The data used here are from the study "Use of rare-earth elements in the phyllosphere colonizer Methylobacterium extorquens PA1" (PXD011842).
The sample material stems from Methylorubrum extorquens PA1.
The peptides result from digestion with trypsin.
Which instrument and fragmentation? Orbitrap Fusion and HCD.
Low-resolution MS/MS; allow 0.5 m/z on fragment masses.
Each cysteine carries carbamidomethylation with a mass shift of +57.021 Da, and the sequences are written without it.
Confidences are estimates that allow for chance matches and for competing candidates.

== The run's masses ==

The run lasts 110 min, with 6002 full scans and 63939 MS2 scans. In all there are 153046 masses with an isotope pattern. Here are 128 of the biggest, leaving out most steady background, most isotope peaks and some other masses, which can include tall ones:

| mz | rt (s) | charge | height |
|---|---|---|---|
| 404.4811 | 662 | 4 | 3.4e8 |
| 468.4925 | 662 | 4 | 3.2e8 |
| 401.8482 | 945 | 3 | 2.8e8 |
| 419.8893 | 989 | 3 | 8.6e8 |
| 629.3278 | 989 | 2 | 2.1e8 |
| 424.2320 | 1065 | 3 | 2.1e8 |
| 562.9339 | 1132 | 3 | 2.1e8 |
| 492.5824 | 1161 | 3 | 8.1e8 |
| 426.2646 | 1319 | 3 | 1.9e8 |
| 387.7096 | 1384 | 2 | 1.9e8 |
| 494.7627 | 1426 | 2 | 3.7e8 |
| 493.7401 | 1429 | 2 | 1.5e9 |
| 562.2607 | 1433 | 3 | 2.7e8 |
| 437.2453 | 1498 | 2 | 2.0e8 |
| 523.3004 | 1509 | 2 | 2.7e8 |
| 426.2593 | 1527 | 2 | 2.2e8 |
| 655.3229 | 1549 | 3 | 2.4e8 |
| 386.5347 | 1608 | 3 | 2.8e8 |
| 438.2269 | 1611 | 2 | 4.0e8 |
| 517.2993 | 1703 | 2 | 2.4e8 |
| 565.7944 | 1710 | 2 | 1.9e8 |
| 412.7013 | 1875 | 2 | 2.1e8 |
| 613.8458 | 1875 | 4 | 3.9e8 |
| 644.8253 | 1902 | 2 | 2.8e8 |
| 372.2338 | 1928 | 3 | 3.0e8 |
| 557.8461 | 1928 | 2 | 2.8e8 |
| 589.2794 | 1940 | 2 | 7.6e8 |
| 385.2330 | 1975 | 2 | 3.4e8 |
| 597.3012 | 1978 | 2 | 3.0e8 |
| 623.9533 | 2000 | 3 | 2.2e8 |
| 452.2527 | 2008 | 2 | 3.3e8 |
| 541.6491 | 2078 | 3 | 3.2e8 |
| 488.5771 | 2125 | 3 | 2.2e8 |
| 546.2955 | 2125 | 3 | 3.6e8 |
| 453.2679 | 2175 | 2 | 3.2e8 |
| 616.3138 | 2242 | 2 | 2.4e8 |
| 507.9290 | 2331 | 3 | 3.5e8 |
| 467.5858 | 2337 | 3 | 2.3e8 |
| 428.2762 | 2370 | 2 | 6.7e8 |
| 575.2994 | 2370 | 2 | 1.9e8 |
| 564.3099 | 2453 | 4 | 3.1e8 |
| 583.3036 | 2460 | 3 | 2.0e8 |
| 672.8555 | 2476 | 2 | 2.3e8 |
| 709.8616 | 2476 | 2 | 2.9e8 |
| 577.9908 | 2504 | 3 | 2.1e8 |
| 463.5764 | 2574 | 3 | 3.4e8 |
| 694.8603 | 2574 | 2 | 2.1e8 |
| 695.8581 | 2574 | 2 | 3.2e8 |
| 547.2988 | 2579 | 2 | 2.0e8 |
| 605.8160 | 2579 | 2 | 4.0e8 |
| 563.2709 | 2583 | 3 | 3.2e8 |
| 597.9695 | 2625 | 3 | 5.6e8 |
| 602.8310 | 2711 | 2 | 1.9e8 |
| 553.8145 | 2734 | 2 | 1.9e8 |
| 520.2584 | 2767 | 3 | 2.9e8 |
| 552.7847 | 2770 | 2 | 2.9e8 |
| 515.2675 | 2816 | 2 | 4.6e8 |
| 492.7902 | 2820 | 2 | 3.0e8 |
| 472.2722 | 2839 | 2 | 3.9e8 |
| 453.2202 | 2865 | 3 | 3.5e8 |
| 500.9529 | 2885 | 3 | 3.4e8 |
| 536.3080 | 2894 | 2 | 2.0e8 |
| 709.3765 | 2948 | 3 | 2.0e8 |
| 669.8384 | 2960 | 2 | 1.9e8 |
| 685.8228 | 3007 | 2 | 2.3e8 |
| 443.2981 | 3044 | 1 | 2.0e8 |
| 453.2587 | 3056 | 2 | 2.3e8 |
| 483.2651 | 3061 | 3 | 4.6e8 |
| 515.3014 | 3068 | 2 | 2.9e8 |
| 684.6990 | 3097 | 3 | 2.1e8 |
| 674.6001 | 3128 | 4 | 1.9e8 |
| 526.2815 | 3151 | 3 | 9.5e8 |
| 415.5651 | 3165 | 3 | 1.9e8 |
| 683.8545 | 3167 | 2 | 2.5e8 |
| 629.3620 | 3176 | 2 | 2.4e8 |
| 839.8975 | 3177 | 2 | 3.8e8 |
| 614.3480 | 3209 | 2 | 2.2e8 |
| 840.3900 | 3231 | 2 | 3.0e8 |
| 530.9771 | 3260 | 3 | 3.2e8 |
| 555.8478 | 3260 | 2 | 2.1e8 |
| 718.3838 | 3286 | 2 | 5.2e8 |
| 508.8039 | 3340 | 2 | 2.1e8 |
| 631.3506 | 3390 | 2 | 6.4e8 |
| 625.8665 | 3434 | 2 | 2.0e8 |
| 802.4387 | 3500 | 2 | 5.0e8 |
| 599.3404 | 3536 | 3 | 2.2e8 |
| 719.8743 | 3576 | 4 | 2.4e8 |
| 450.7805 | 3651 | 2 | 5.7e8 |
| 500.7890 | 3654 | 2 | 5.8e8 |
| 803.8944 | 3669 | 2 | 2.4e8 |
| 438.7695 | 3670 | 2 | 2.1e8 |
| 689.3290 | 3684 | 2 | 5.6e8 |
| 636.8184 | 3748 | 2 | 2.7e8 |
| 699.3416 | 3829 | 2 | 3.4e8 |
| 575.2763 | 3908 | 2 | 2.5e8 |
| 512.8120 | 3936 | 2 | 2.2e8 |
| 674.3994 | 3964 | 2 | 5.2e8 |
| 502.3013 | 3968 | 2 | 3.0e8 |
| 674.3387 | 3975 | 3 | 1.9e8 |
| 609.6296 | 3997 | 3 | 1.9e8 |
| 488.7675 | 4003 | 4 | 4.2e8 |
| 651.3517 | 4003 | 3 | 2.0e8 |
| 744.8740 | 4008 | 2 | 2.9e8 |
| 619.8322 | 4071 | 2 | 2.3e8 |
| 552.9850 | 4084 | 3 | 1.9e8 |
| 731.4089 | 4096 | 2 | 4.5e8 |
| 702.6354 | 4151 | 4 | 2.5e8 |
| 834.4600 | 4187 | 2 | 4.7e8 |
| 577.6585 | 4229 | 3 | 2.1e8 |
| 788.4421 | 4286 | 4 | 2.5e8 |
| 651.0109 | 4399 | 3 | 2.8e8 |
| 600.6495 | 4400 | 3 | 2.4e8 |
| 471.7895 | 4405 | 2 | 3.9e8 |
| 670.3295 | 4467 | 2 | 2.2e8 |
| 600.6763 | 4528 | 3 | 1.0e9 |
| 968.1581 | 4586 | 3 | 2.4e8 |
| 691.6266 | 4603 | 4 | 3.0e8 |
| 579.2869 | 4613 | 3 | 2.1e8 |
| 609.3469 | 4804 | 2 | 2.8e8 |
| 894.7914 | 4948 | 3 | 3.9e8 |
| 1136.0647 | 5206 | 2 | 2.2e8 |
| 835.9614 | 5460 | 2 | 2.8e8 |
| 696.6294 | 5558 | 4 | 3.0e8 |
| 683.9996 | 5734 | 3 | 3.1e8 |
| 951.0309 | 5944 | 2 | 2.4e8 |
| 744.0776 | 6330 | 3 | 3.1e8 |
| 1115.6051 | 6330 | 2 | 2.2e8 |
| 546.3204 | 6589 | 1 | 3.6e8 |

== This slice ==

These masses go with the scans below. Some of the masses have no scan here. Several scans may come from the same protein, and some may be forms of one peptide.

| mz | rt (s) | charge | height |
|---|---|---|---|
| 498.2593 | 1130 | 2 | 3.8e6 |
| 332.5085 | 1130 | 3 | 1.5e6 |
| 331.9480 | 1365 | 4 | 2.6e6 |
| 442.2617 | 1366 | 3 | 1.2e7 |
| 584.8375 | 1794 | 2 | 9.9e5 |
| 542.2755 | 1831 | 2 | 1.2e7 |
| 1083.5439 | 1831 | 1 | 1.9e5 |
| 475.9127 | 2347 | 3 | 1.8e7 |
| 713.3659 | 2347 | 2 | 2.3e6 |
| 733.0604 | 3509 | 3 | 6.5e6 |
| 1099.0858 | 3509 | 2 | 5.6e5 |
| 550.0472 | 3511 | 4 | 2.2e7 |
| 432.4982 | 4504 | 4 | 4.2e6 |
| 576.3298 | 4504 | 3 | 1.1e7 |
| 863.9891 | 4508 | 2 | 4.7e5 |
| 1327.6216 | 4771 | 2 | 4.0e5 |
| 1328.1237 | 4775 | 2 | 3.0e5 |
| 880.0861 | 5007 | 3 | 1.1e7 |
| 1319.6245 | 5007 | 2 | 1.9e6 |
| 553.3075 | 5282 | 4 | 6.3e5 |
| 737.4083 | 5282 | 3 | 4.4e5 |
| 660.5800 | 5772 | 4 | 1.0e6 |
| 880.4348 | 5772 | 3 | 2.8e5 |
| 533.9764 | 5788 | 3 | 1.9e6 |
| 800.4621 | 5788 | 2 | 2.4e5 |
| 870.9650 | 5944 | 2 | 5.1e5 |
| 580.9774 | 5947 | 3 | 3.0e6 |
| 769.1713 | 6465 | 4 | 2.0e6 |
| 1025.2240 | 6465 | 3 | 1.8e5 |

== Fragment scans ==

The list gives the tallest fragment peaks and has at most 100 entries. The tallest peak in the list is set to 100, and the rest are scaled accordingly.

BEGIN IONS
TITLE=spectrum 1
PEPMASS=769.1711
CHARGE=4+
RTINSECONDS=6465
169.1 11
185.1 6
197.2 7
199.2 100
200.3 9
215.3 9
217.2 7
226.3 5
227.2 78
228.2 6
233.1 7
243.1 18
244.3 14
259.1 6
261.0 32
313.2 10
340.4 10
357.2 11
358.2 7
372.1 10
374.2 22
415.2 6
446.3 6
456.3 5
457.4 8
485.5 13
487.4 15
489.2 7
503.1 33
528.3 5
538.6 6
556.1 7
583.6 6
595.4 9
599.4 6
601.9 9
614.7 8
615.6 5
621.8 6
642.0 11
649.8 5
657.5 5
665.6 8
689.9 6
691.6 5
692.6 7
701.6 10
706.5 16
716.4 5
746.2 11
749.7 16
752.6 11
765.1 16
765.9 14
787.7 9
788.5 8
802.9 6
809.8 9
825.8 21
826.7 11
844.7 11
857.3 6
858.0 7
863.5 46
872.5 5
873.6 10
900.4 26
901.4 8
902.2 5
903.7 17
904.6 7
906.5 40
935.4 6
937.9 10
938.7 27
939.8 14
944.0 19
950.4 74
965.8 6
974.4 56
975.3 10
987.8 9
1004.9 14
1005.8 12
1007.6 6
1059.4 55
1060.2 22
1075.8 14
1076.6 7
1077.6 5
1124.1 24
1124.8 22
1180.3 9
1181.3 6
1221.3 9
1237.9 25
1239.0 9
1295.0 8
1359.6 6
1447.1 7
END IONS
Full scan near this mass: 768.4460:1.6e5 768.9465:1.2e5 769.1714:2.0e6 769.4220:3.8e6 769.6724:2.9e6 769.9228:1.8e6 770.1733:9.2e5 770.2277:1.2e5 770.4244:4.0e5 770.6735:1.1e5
Labelled peaks: 372.1 -> y3 +KPK; 485.5 -> y4 +L; 614.7 -> y5 +E; 701.6 -> y6 +S; 903.7 -> y8 +TT; 1004.9 -> y9 +T; 503.1 -> y9^2; 1075.8 -> y10 +A; 538.6 -> y10^2; 844.7 -> y15^2; 938.7 -> y17^2 +TS; 974.4 -> y18^2 +A; 1059.4 -> y20^2 +GI; 749.7 -> y21^3 +E; 1180.3 -> y22^2 +L; 1237.9 -> y23^2 +D; 825.8 -> y23^3; 863.5 -> y24^3 +L; 906.5 -> y25^3 +E; 227.2 -> b2 +IL; 487.4 -> b4 +ME; 226.3 -> y2-H2O; 340.4 -> b3-H2O; 199.2 -> a2; 987.8 -> y27^3 or y9-NH3; 765.1 -> prec-H2O^4; 904.6 -> y8 iso1
Proposed peptide: ILMELDLEGIATSLKEEIATTTSELKPK (almost certain, 99%)
Source protein: DNA-directed RNA polymerase subunit beta' (rpoC, A9W8N9, Methylorubrum extorquens)

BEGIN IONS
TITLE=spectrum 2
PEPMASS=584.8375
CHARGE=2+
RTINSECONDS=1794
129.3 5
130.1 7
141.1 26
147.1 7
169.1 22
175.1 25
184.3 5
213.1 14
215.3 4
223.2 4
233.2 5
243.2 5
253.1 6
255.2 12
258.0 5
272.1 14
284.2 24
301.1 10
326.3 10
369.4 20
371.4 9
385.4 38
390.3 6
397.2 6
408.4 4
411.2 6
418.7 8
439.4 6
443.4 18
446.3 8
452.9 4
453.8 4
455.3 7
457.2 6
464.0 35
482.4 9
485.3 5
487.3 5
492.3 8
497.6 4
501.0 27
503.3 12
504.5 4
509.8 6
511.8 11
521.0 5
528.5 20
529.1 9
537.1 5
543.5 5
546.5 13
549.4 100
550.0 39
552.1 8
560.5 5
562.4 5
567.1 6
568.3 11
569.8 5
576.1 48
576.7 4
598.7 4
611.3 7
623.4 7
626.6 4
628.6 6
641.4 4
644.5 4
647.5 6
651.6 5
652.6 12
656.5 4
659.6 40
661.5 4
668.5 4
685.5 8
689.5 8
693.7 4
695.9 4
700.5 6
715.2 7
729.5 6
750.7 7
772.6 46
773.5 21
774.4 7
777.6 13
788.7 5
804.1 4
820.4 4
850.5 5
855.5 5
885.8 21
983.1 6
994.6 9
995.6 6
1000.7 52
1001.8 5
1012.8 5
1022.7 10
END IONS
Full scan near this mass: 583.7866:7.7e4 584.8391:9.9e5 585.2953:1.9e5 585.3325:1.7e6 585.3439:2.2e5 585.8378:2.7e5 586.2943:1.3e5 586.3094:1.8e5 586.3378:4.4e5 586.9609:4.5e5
Labelled peaks: 390.3 -> y3 +NEK; 546.5 -> y4 +R; 659.6 -> y5 +I; 772.6 -> y6 +I; 885.8 -> y7 +I; 443.4 -> y7^2; 1000.7 -> y8 +D; 501.0 -> y8^2; 549.4 -> y9^2 +P; 169.1 -> b2 +AP; 284.2 -> b3 +D; 397.2 -> b4 +I; 623.4 -> b6 +II; 1022.7 -> b9 +RNE; 528.5 -> y4-H2O; 141.1 -> a2; 369.4 -> a4; 482.4 -> a5; 576.1 -> prec-H2O^2; 773.5 -> y6 iso1; 1001.8 -> y8 iso1
Proposed peptide: APDIIIRNEK (almost certain, 99%)
Source protein: DNA-directed RNA polymerase subunit beta' (rpoC, A9W8N9, Methylorubrum extorquens)

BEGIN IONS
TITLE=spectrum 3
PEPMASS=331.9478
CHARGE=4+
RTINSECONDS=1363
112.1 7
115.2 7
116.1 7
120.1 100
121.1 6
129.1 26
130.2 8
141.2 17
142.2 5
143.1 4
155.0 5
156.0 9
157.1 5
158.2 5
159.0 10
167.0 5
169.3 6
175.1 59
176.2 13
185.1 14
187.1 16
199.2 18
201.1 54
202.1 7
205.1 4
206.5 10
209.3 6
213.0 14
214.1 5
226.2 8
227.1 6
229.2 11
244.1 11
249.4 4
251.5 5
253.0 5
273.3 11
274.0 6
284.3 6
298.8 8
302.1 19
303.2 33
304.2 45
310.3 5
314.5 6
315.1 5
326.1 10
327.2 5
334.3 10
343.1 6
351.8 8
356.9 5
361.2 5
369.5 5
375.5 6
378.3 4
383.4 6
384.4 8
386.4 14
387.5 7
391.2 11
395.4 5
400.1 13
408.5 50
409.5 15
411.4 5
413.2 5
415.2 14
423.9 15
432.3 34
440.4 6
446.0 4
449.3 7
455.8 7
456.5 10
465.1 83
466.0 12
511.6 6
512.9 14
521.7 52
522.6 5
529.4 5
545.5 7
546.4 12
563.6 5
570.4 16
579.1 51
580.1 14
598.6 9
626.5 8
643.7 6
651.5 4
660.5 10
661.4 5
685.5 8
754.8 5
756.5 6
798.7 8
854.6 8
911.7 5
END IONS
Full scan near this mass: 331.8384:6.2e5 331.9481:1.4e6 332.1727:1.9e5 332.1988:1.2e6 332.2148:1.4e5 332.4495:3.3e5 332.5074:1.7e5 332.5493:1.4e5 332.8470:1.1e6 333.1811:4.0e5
Against scan 2, this peptide measures about 156.10 Da heavier. Shifted by that mass, divided by the ion's charge: scan 2's y3 to 546.4 (y4 here), y7^2 to 521.7 (y8^2 here), y8^2 to 579.1 (y9^2 here).
Labelled peaks: 175.1 -> y1 +R; 303.2 -> y2 +K; 432.3 -> y3 +E; 546.4 -> y4 +N; 351.8 -> y5^2 +R; 408.5 -> y6^2 +I; 465.1 -> y7^2 +I; 521.7 -> y8^2 +I; 579.1 -> y9^2 +D; 386.4 -> y9^3; 384.4 -> b10^3; 415.2 -> y3-NH3; 141.2 -> a2
Proposed peptide: APDIIIRNEKR (almost certain, 99%)
Source protein: DNA-directed RNA polymerase subunit beta' (rpoC, A9W8N9, Methylorubrum extorquens)

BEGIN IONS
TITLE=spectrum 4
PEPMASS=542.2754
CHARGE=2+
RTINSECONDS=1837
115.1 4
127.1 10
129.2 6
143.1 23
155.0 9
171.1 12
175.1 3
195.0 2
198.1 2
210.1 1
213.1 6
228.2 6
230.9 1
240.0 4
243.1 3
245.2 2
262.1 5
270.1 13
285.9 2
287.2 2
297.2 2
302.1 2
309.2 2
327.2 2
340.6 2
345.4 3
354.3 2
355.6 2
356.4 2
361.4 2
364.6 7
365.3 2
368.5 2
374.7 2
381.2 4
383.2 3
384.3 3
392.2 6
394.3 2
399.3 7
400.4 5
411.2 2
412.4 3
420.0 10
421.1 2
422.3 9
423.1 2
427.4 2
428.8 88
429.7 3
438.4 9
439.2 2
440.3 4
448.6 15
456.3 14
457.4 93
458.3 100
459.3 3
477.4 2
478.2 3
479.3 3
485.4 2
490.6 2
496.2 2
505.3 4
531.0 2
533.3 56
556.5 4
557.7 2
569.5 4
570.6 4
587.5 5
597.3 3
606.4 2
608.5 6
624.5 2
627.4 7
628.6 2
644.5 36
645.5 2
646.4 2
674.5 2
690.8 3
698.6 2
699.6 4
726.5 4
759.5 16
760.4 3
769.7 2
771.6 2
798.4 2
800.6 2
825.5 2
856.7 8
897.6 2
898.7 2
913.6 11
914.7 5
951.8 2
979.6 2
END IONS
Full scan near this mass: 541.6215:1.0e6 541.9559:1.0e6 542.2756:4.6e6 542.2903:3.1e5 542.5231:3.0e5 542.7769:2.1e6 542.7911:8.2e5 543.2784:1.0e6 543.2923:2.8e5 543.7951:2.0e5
Labelled peaks: 175.1 -> y1 +R; 361.4 -> y3 +VS; 458.3 -> y4 +P; 587.5 -> y5 +E; 644.5 -> y6 +G; 759.5 -> y7 +D; 856.7 -> y8 +P; 428.8 -> y8^2; 913.6 -> y9 +G; 457.4 -> y9^2; 171.1 -> b2 +GL; 228.2 -> b3 +G; 245.2 -> y2-NH3; 569.5 -> y5-H2O; 627.4 -> y6-NH3; 420.0 -> y8-H2O^2; 448.6 -> y9-H2O^2; 422.3 -> b5-H2O; 479.3 -> b6-H2O; 608.5 -> b7-H2O; 143.1 -> a2; 533.3 -> prec-H2O^2; 459.3 -> y4 iso1; 645.5 -> y6 iso1; 760.4 -> y7 iso1; 914.7 -> y9 iso1
Proposed peptide: GLGPDGEPVSR (almost certain, 99%)
Source protein: DNA-directed RNA polymerase subunit beta' (rpoC, A9W8N9, Methylorubrum extorquens)

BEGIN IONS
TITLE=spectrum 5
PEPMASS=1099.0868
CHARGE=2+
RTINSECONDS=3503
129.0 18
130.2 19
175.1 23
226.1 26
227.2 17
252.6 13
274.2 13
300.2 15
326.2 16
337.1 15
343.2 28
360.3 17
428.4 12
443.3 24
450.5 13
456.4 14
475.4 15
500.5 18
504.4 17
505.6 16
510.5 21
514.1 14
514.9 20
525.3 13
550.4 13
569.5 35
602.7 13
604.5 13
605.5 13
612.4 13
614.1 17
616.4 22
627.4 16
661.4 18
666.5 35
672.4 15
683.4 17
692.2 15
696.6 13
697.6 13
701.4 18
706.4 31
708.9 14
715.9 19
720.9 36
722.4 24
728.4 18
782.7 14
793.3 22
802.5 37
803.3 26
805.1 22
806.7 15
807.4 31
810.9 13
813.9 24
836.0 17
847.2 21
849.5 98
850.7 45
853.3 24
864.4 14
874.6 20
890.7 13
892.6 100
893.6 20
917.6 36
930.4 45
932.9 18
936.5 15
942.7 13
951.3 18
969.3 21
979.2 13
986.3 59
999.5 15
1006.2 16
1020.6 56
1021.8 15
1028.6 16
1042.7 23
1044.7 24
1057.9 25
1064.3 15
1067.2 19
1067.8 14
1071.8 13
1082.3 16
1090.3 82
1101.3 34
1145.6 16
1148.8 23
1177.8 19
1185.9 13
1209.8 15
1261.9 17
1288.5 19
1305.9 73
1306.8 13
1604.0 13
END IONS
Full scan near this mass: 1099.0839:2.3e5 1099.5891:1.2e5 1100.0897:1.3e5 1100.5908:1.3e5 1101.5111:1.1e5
Labelled peaks: 175.1 -> y1 +R; 666.5 -> y5; 892.6 -> y7 +PE; 1020.6 -> y8 +K; 1148.8 -> y9 +K; 1261.9 -> y10 +I; 849.5 -> y14^2; 942.7 -> y15^2 +W; 986.3 -> y16^2 +S; 1042.7 -> y17^2 +L; 500.5 -> b4; 807.4 -> b7 +SYG; 936.5 -> b8 +E; 1177.8 -> b10 +IK; 1305.9 -> b11 +K; 874.6 -> y7-H2O; 569.5 -> b5-H2O; 722.4 -> a6; 1090.3 -> prec-H2O^2; 893.6 -> y7 iso1; 1306.8 -> b11 iso1
Proposed peptide: ILSWSYGEIKKPETINYR (almost certain, 99%)
Source protein: DNA-directed RNA polymerase subunit beta' (rpoC, A9W8N9, Methylorubrum extorquens)

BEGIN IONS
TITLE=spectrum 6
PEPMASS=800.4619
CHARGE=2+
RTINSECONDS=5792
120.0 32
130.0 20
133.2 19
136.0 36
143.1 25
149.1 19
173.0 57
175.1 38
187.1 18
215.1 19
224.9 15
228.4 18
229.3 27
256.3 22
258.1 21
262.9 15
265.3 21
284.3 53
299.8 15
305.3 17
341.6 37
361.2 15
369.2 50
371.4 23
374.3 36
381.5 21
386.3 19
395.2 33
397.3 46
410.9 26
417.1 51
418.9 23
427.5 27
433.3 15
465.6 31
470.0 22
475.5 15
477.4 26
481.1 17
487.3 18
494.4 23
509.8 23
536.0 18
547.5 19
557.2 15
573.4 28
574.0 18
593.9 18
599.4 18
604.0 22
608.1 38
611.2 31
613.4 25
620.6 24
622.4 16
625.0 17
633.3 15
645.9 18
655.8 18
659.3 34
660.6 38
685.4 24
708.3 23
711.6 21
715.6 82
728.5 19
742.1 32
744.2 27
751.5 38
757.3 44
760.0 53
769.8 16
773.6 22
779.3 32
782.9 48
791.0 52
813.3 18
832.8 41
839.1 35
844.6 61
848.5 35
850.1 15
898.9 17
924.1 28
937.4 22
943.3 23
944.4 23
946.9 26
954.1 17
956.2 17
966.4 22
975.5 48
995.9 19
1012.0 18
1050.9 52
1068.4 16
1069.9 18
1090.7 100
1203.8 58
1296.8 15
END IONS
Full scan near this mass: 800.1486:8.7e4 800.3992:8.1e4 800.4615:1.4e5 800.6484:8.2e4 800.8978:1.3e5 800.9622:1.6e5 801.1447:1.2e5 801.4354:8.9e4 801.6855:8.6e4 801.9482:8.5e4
Labelled peaks: 175.1 -> y1 +R; 417.1 -> y3 +LE; 660.6 -> y5 +KD; 773.6 -> y6 +L; 844.6 -> y7 +A; 975.5 -> y8 +M; 1090.7 -> y9 +D; 1203.8 -> y10 +L; 659.3 -> y11^2 +L; 715.6 -> y12^2 +L; 744.2 -> y13^2 +G; 284.3 -> b3 +IGL; 397.3 -> b4 +L; 1296.8 -> b12; 143.1 -> a2; 256.3 -> a3
Proposed peptide: IGLLLDMALKDLER (almost certain, 99%)
Source protein: DNA-directed RNA polymerase subunit beta' (rpoC, A9W8N9, Methylorubrum extorquens)

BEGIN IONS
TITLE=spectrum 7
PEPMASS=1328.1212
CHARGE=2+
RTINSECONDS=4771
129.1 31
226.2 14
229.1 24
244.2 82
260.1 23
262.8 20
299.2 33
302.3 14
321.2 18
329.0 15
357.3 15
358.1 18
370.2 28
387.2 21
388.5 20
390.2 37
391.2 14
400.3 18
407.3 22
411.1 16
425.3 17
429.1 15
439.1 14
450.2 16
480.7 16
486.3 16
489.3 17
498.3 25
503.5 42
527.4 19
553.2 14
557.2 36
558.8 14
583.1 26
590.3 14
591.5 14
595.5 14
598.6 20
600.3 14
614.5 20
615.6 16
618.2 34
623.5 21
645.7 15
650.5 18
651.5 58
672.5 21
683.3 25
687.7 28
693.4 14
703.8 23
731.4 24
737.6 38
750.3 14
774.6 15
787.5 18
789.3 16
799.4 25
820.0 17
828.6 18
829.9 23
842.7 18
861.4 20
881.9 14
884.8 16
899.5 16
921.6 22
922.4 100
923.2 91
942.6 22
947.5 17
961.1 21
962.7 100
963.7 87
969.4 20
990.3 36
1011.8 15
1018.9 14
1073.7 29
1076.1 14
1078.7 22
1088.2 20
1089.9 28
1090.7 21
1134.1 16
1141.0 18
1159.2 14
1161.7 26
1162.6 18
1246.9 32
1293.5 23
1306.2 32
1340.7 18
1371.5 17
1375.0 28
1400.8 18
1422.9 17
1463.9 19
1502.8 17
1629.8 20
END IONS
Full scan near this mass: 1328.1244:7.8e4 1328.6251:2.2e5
Labelled peaks: 260.1 -> y2 +IK; 388.5 -> y3 +Q; 503.5 -> y4 +D; 650.5 -> y5 +F; 737.6 -> y6 +S; 962.7 -> y8 +PQ; 1161.7 -> y10 +AQ; 645.7 -> y11^2 +Q; 390.2 -> b3 +M[Oxidation]NQ; 618.2 -> b5 +EV; 129.1 -> y1-H2O; 486.3 -> y4-NH3; 1073.7 -> y9-NH3; 1400.8 -> y12-NH3; 244.2 -> b2-H2O; 600.3 -> b5-H2O; 731.4 -> b6-H2O; 391.2 -> b3 iso1; 1162.6 -> y10 iso1
Proposed peptide: M[Oxidation]NQEVMNLFNQQAQPQSFDQIK selected as M+1 (highly likely, 95%)
Source protein: DNA-directed RNA polymerase subunit beta' (rpoC, A9W8N9, Methylorubrum extorquens)

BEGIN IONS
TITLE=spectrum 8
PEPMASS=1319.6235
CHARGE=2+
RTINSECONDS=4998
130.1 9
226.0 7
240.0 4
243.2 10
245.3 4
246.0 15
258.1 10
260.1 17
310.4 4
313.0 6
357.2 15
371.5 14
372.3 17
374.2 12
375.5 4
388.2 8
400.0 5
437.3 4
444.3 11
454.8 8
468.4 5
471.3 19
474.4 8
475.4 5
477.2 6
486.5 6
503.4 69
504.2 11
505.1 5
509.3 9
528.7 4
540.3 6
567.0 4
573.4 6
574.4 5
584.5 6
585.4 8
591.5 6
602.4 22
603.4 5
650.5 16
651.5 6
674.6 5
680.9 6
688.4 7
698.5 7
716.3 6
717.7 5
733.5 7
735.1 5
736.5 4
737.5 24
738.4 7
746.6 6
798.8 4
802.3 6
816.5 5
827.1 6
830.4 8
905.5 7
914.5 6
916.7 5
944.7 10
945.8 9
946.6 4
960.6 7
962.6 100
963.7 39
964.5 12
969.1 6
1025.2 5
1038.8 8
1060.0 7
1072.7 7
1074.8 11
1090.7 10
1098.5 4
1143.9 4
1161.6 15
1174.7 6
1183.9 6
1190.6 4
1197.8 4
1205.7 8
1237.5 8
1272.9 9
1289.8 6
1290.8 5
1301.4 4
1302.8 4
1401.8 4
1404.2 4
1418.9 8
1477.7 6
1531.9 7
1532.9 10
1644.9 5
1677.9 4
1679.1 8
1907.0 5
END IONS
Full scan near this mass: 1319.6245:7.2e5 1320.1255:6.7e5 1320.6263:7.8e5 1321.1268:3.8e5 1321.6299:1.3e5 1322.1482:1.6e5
Labelled peaks: 260.1 -> y2 +IK; 388.2 -> y3 +Q; 503.4 -> y4 +D; 650.5 -> y5 +F; 737.5 -> y6 +S; 962.6 -> y8 +PQ; 1090.7 -> y9 +Q; 1161.6 -> y10 +A; 1289.8 -> y11 +Q; 1531.9 -> y13 +NQ; 1679.1 -> y14 +F; 246.0 -> b2 +MN; 374.2 -> b3 +Q; 602.4 -> b5 +EV; 733.5 -> b6 +M; 960.6 -> b8 +NL; 1477.7 -> b12; 243.2 -> y2-NH3; 1072.7 -> y9-H2O; 357.2 -> b3-NH3; 584.5 -> b5-H2O; 585.4 -> b5-NH3; 716.3 -> b6-NH3; 830.4 -> b7-NH3; 944.7 -> y16-H2O^2 or y8-H2O; 603.4 -> b5 iso1; 651.5 -> y5 iso1; 738.4 -> y6 iso1; 963.7 -> y8 iso1; 1290.8 -> y11 iso1
Proposed peptide: MNQEVMNLFNQQAQPQSFDQIK (almost certain, 99%)
Source protein: DNA-directed RNA polymerase subunit beta' (rpoC, A9W8N9, Methylorubrum extorquens)

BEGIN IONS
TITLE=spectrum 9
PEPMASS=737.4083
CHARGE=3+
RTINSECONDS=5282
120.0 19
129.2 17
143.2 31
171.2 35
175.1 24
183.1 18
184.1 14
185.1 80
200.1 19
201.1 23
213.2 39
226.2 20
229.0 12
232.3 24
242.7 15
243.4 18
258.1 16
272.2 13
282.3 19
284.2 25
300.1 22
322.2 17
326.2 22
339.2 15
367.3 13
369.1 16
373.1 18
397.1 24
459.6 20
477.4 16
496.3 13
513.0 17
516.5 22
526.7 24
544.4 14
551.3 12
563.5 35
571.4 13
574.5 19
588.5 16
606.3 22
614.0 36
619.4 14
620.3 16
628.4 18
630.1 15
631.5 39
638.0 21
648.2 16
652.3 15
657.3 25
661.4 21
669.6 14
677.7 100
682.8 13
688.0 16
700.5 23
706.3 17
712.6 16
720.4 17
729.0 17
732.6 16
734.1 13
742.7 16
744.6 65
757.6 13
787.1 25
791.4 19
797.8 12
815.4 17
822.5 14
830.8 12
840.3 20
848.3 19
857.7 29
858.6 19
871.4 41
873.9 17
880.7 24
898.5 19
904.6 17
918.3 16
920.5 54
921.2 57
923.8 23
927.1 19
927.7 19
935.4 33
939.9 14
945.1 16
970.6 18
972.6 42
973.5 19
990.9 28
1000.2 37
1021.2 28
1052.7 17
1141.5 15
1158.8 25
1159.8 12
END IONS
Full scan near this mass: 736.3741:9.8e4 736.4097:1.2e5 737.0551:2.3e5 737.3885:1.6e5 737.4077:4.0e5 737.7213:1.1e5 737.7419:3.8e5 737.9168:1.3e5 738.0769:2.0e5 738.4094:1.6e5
Labelled peaks: 175.1 -> y1 +R; 516.5 -> y4 +EVI; 631.5 -> y5 +D; 744.6 -> y6 +L; 857.7 -> y7 +I; 972.6 -> y8 +D; 1158.8 -> y9 +W; 742.7 -> y12^2 +PEV; 871.4 -> y14^2 +EK; 935.4 -> y15^2 +K; 213.2 -> b2 +LV; 477.4 -> b8^2; 1052.7 -> b9 +V; 677.7 -> b11^2 +WD; 848.3 -> b14^2 +ILD; 185.1 -> a2; 858.6 -> y7 iso1; 973.5 -> y8 iso1; 1159.8 -> y9 iso1
Proposed peptide: LVEKEKPEVWDILDEVIR (almost certain, 99%)
Source protein: DNA-directed RNA polymerase subunit beta' (rpoC, A9W8N9, Methylorubrum extorquens)

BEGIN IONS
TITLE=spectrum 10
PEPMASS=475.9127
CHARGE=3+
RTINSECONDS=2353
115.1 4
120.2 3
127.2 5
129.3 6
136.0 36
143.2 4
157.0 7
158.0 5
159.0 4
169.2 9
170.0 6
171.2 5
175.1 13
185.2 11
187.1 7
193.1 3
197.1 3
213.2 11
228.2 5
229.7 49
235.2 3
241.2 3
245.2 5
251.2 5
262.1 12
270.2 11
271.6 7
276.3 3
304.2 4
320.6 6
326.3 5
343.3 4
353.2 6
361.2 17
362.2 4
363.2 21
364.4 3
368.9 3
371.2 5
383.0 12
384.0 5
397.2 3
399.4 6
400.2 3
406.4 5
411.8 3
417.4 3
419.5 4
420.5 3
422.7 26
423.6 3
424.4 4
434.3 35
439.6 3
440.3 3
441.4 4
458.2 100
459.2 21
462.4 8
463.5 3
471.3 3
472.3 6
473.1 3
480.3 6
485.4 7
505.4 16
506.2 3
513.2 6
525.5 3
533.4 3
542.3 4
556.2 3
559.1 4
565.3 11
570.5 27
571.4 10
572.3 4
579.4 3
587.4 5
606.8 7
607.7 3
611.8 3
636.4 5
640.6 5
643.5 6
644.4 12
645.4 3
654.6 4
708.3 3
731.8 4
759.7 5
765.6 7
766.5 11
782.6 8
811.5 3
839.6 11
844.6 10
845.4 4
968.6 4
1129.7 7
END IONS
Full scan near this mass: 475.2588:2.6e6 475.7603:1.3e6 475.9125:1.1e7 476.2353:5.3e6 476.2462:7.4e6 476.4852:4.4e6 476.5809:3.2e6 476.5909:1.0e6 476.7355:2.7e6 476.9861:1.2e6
Against scan 4, the neutral mass is about 342.18 Da heavier. Recurring here: scan 4's y1, y3, y4, y5 and y6. Shifted by that mass: scan 4's b2 to 513.2 (b4 here), b3 to 570.5 (b5 here).
Labelled peaks: 175.1 -> y1 +R; 262.1 -> y2 +S; 361.2 -> y3 +V; 458.2 -> y4 +P; 229.7 -> y4^2; 587.4 -> y5 +E; 644.4 -> y6 +G; 513.2 -> b4; 570.5 -> b5 +G; 839.6 -> b8 +PDG; 968.6 -> b9 +E; 362.2 -> y3 iso1; 459.2 -> y4 iso1; 571.4 -> b5 iso1; 645.4 -> y6 iso1
Proposed peptide: WRGLGPDGEPVSR (almost certain, 99%)
Source protein: DNA-directed RNA polymerase subunit beta' (rpoC, A9W8N9, Methylorubrum extorquens)

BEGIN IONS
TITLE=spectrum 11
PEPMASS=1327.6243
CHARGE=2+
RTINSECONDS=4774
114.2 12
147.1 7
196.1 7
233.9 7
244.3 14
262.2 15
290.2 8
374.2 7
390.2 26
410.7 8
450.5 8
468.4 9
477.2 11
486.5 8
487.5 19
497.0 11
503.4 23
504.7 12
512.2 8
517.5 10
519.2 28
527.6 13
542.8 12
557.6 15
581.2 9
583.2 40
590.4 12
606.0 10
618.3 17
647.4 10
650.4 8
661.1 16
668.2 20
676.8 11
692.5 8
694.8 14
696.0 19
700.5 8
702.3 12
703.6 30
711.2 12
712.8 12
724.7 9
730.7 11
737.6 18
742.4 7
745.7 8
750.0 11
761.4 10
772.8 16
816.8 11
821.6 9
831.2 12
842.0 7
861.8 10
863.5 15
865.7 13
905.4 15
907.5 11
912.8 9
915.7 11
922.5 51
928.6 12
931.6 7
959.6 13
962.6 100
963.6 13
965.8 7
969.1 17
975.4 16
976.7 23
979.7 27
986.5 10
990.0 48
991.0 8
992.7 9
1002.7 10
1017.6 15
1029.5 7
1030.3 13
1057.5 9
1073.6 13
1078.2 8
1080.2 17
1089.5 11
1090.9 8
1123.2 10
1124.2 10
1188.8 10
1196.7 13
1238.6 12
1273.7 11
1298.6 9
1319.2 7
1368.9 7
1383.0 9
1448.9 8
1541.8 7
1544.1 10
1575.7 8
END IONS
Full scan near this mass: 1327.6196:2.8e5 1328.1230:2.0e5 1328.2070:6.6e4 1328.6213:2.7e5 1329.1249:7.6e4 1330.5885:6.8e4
Against scan 8, this peptide measures about 16.00 Da heavier. Recurring here: scan 8's y4, y5, y6, y8 and y9. Moved by the same mass: that scan's b2 to 262.2, b3 to 390.2, b5 to 618.3, b8 to 976.7.
Labelled peaks: 147.1 -> y1 +K; 503.4 -> y4 +DQI; 650.4 -> y5 +F; 737.6 -> y6 +S; 865.7 -> y7 +Q; 962.6 -> y8 +P; 1090.9 -> y9 +Q; 262.2 -> b2 +M[Oxidation]N; 390.2 -> b3 +Q; 519.2 -> b4 +E; 618.3 -> b5 +V; 863.5 -> b7 +MN; 976.7 -> b8 +L; 486.5 -> y4-NH3; 1073.6 -> y9-NH3; 700.5 -> y12-H2O^2; 959.6 -> b8-NH3; 590.4 -> a5; 963.6 -> y8 iso1
Proposed peptide: M[Oxidation]NQEVMNLFNQQAQPQSFDQIK (almost certain, 99%)
Source protein: DNA-directed RNA polymerase subunit beta' (rpoC, A9W8N9, Methylorubrum extorquens)

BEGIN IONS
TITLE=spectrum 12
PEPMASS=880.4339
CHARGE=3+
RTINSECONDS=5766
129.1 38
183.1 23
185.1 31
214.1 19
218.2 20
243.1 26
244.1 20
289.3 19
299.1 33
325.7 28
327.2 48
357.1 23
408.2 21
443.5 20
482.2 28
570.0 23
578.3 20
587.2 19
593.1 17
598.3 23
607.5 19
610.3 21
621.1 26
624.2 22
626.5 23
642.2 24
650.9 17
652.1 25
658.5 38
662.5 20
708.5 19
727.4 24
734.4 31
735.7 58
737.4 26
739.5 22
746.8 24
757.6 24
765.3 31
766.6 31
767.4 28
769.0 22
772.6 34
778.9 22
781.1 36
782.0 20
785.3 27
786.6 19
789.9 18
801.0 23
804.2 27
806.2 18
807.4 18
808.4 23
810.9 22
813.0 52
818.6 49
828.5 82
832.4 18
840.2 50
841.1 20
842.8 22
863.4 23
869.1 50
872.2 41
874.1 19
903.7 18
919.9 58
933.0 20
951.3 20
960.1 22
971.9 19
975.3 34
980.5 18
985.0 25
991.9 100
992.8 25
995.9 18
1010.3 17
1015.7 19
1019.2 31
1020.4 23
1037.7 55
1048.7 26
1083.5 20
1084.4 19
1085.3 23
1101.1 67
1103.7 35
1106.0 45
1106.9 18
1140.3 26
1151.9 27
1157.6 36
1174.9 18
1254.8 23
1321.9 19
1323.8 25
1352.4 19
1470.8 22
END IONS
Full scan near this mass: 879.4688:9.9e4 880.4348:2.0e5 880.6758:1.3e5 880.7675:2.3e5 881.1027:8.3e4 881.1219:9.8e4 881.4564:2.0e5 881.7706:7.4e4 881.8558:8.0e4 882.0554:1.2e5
Labelled peaks: 218.2 -> y2 +AK; 289.3 -> y3 +A; 610.3 -> y6 +HAL; 739.5 -> y7 +E; 980.5 -> y9 +QL; 1037.7 -> y10 +G; 735.7 -> y14^2; 785.3 -> y15^2 +V; 991.9 -> y19^2; 1048.7 -> y20^2 +N; 1106.0 -> y21^2 +N; 818.6 -> y23^3 +DK; 658.5 -> b6; 951.3 -> b18^2; 1015.7 -> b19^2 +E; 129.1 -> y1-H2O
Proposed peptide: ADDKNNPMQGVFGDIGQLEHALAAK (almost certain, 99%)
Source protein: DNA-directed RNA polymerase subunit beta' (rpoC, A9W8N9, Methylorubrum extorquens)

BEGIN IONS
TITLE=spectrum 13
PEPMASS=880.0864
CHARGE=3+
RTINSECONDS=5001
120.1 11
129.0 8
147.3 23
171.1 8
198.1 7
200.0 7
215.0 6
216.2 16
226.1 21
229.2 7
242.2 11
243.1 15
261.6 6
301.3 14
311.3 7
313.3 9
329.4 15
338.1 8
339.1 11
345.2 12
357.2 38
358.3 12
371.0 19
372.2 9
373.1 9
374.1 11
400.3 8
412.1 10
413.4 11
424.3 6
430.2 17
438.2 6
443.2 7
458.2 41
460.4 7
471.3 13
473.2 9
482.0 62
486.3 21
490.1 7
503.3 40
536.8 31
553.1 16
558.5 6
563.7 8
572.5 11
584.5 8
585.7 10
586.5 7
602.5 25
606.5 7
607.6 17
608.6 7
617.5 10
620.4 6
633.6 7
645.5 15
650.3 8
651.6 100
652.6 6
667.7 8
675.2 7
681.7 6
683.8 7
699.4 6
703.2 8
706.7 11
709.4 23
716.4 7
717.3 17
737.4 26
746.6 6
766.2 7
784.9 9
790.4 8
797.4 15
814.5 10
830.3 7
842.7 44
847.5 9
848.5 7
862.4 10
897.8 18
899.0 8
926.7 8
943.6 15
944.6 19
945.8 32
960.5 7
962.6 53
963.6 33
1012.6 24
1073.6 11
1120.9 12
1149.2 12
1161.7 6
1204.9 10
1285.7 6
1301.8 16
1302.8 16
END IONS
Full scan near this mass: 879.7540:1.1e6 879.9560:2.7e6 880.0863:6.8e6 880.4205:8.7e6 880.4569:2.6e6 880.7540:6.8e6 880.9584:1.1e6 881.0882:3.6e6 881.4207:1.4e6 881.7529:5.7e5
Same neutral mass as scan 8, in a different charge state and at about the same time. Shared peaks include scan 8's b3, b5, b8, y5, y6, y8 and y10.
Labelled peaks: 147.3 -> y1 +K; 650.3 -> y5; 737.4 -> y6 +S; 962.6 -> y8 +PQ; 482.0 -> y8^2; 1161.7 -> y10 +AQ; 645.5 -> y11^2 +Q; 709.4 -> y12^2 +Q; 374.1 -> b3 +MNQ; 602.5 -> b5 +EV; 847.5 -> b7 +MN; 960.5 -> b8 +L; 242.2 -> y2-H2O; 1073.6 -> y9-NH3; 229.2 -> b2-NH3; 357.2 -> b3-NH3; 716.4 -> b6-NH3; 486.3 -> b4-NH3 or y4-NH3; 503.3 -> y4 or b4; 944.6 -> y8-H2O or y16-H2O^2; 120.1 -> Imm-F; 358.3 -> b3-NH3 iso1; 963.6 -> y8 iso1
Proposed peptide: MNQEVMNLFNQQAQPQSFDQIK (almost certain, 99%)
Source protein: DNA-directed RNA polymerase subunit beta' (rpoC, A9W8N9, Methylorubrum extorquens)

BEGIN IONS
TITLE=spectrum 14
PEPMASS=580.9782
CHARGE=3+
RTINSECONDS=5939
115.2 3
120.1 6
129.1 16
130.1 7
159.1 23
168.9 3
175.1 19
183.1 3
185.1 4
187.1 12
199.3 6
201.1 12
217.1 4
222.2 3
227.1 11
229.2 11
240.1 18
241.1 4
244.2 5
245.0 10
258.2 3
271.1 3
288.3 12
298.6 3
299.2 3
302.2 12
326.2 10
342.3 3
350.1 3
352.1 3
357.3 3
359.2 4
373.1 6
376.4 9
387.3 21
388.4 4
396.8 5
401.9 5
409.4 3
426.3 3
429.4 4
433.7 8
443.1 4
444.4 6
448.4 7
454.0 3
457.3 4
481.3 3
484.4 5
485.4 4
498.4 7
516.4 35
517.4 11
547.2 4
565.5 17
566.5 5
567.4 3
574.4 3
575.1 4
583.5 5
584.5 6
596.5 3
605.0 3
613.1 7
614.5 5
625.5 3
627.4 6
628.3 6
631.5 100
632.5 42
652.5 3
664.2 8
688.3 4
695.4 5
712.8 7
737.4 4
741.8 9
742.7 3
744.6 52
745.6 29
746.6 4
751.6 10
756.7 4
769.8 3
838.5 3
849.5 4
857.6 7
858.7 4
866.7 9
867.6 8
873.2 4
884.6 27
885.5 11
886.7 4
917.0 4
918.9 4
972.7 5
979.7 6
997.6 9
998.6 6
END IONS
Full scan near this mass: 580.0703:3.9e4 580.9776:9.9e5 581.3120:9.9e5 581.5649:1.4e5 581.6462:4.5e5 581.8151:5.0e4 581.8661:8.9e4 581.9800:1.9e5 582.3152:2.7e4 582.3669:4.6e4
Relative to scan 9, the neutral mass is about 469.29 Da lighter. Shared peaks include that scan's y1, y4, y5, y6, y7 and y8.
Labelled peaks: 175.1 -> y1 +R; 288.3 -> y2 +I; 387.3 -> y3 +V; 516.4 -> y4 +E; 631.5 -> y5 +D; 744.6 -> y6 +L; 857.6 -> y7 +I; 972.7 -> y8 +D; 258.2 -> b2 +EK; 484.4 -> b4 +PE; 884.6 -> b7 +VWD; 997.6 -> b8 +I; 498.4 -> y4-H2O; 565.5 -> b5-H2O; 159.1 -> Imm-W; 388.4 -> y3 iso1; 517.4 -> y4 iso1; 566.5 -> b5-H2O iso1; 632.5 -> y5 iso1; 745.6 -> y6 iso1; 858.7 -> y7 iso1; 885.5 -> b7 iso1; 998.6 -> b8 iso1
Proposed peptide: EKPEVWDILDEVIR (almost certain, 99%)
Source protein: DNA-directed RNA polymerase subunit beta' (rpoC, A9W8N9, Methylorubrum extorquens)

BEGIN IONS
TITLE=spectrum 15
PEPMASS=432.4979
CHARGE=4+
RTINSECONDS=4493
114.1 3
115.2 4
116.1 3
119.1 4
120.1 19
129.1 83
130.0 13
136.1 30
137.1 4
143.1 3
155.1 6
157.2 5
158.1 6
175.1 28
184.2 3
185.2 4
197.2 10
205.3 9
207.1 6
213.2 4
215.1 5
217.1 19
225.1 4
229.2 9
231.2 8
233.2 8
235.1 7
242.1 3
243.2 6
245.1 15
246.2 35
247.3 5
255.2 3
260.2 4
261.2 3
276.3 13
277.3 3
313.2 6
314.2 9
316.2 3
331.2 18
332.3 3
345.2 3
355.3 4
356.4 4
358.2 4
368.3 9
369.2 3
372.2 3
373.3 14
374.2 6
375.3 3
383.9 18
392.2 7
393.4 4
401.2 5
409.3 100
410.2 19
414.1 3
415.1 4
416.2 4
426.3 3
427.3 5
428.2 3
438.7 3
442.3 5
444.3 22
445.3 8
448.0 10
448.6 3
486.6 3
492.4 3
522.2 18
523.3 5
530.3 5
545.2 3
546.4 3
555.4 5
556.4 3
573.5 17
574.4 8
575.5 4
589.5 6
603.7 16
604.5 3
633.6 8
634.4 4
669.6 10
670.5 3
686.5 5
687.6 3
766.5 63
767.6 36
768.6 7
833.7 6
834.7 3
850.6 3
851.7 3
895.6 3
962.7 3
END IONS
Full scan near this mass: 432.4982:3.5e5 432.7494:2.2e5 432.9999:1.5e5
Labelled peaks: 175.1 -> y1 +R; 246.2 -> y2 +A; 409.3 -> y3 +Y; 205.3 -> y3^2; 522.2 -> y4 +I; 669.6 -> y5 +F; 766.5 -> y6 +P; 383.9 -> y6^2; 448.0 -> y7^2 +K; 260.2 -> b2 +KM; 331.2 -> b3 +A; 444.3 -> b4 +L; 573.5 -> b5 +E; 686.5 -> b6 +L; 603.7 -> b10^2; 229.2 -> y2-NH3; 314.2 -> b3-NH3; 120.1 -> Imm-F; 136.1 -> Imm-Y; 410.2 -> y3 iso1; 445.3 -> b4 iso1; 523.3 -> y4 iso1; 574.4 -> b5 iso1; 670.5 -> y5 iso1; 687.6 -> b6 iso1; 767.6 -> y6 iso1
Proposed peptide: KMALELFKPFIYAR (almost certain, 99%)
Source protein: DNA-directed RNA polymerase subunit beta' (rpoC, A9W8N9, Methylorubrum extorquens)

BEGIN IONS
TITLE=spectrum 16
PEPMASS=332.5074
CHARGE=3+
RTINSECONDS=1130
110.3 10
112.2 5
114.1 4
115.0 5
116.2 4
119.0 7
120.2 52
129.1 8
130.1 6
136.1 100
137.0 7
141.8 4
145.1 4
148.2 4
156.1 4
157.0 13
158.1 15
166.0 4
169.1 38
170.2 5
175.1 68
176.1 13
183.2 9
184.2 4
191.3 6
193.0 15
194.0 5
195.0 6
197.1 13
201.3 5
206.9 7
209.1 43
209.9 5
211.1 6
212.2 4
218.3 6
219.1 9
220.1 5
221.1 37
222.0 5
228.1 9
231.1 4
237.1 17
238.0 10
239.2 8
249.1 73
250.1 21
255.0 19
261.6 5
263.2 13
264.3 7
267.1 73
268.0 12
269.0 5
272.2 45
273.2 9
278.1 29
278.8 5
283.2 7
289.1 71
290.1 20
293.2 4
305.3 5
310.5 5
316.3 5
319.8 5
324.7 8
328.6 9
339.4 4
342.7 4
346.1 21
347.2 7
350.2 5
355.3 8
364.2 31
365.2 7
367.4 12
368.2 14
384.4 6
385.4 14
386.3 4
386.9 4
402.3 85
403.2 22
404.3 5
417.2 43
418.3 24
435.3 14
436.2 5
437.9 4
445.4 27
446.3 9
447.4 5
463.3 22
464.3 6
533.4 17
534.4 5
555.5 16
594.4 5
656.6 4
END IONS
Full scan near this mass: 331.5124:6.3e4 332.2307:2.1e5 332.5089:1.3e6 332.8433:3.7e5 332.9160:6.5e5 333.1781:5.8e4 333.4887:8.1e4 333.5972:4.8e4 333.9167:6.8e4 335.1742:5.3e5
Labelled peaks: 175.1 -> y1 +R; 289.1 -> y2 +N; 402.3 -> y3 +L; 533.4 -> y4 +M; 364.2 -> b3 +EHP; 463.3 -> b4 +V; 594.4 -> b5 +M; 267.1 -> b2 or y4^2; 110.3 -> Imm-H; 403.2 -> y3 iso1; 464.3 -> b4 iso1; 534.4 -> y4 iso1
Proposed peptide: EHPVMLNR (almost certain, 99%)
Source protein: DNA-directed RNA polymerase subunit beta' (rpoC, A9W8N9, Methylorubrum extorquens)

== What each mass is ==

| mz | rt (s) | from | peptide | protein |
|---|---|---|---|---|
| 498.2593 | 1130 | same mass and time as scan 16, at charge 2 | EHPVMLNR | rpoC |
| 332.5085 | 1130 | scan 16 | EHPVMLNR | rpoC |
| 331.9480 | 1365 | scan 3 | APDIIIRNEKR | rpoC |
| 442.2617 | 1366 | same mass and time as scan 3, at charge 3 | APDIIIRNEKR | rpoC |
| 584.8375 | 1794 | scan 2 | APDIIIRNEK | rpoC |
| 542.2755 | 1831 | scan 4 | GLGPDGEPVSR | rpoC |
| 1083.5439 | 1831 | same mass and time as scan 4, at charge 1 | GLGPDGEPVSR | rpoC |
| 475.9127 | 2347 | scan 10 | WRGLGPDGEPVSR | rpoC |
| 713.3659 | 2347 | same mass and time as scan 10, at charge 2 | WRGLGPDGEPVSR | rpoC |
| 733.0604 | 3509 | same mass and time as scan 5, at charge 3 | ILSWSYGEIKKPETINYR | rpoC |
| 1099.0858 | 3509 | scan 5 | ILSWSYGEIKKPETINYR | rpoC |
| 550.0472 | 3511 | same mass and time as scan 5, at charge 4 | ILSWSYGEIKKPETINYR | rpoC |
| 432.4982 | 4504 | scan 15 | KMALELFKPFIYAR | rpoC |
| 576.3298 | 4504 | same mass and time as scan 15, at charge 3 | KMALELFKPFIYAR | rpoC |
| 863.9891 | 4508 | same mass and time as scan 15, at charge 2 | KMALELFKPFIYAR | rpoC |
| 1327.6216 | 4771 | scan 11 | M[Oxidation]NQEVMNLFNQQAQPQSFDQIK | rpoC |
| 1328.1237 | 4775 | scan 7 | M[Oxidation]NQEVMNLFNQQAQPQSFDQIK selected as M+1 | rpoC |
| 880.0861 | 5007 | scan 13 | MNQEVMNLFNQQAQPQSFDQIK | rpoC |
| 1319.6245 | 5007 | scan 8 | MNQEVMNLFNQQAQPQSFDQIK | rpoC |
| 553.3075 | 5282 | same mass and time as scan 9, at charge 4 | LVEKEKPEVWDILDEVIR | rpoC |
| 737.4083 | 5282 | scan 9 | LVEKEKPEVWDILDEVIR | rpoC |
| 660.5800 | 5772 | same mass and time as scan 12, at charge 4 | ADDKNNPMQGVFGDIGQLEHALAAK | rpoC |
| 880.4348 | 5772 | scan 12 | ADDKNNPMQGVFGDIGQLEHALAAK | rpoC |
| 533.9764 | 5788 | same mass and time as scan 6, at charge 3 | IGLLLDMALKDLER | rpoC |
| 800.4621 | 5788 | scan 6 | IGLLLDMALKDLER | rpoC |
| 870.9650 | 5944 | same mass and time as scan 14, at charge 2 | EKPEVWDILDEVIR | rpoC |
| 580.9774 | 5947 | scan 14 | EKPEVWDILDEVIR | rpoC |
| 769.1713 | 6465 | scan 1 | ILMELDLEGIATSLKEEIATTTSELKPK | rpoC |
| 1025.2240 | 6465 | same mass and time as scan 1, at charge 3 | ILMELDLEGIATSLKEEIATTTSELKPK | rpoC |

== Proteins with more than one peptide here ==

- Scans 1, 2, 3, 4, 5, 6, 7, 8, 9, 10, 11, 12, 13, 14, 15 and 16: 13 peptides of DNA-directed RNA polymerase subunit beta' (rpoC, A9W8N9, Methylorubrum extorquens). These scans cover residues 1-22, 31-48, 125-138, 190-217, 289-299, 373-386, 402-427, 528-552 and 564-576 of its 1405 residues.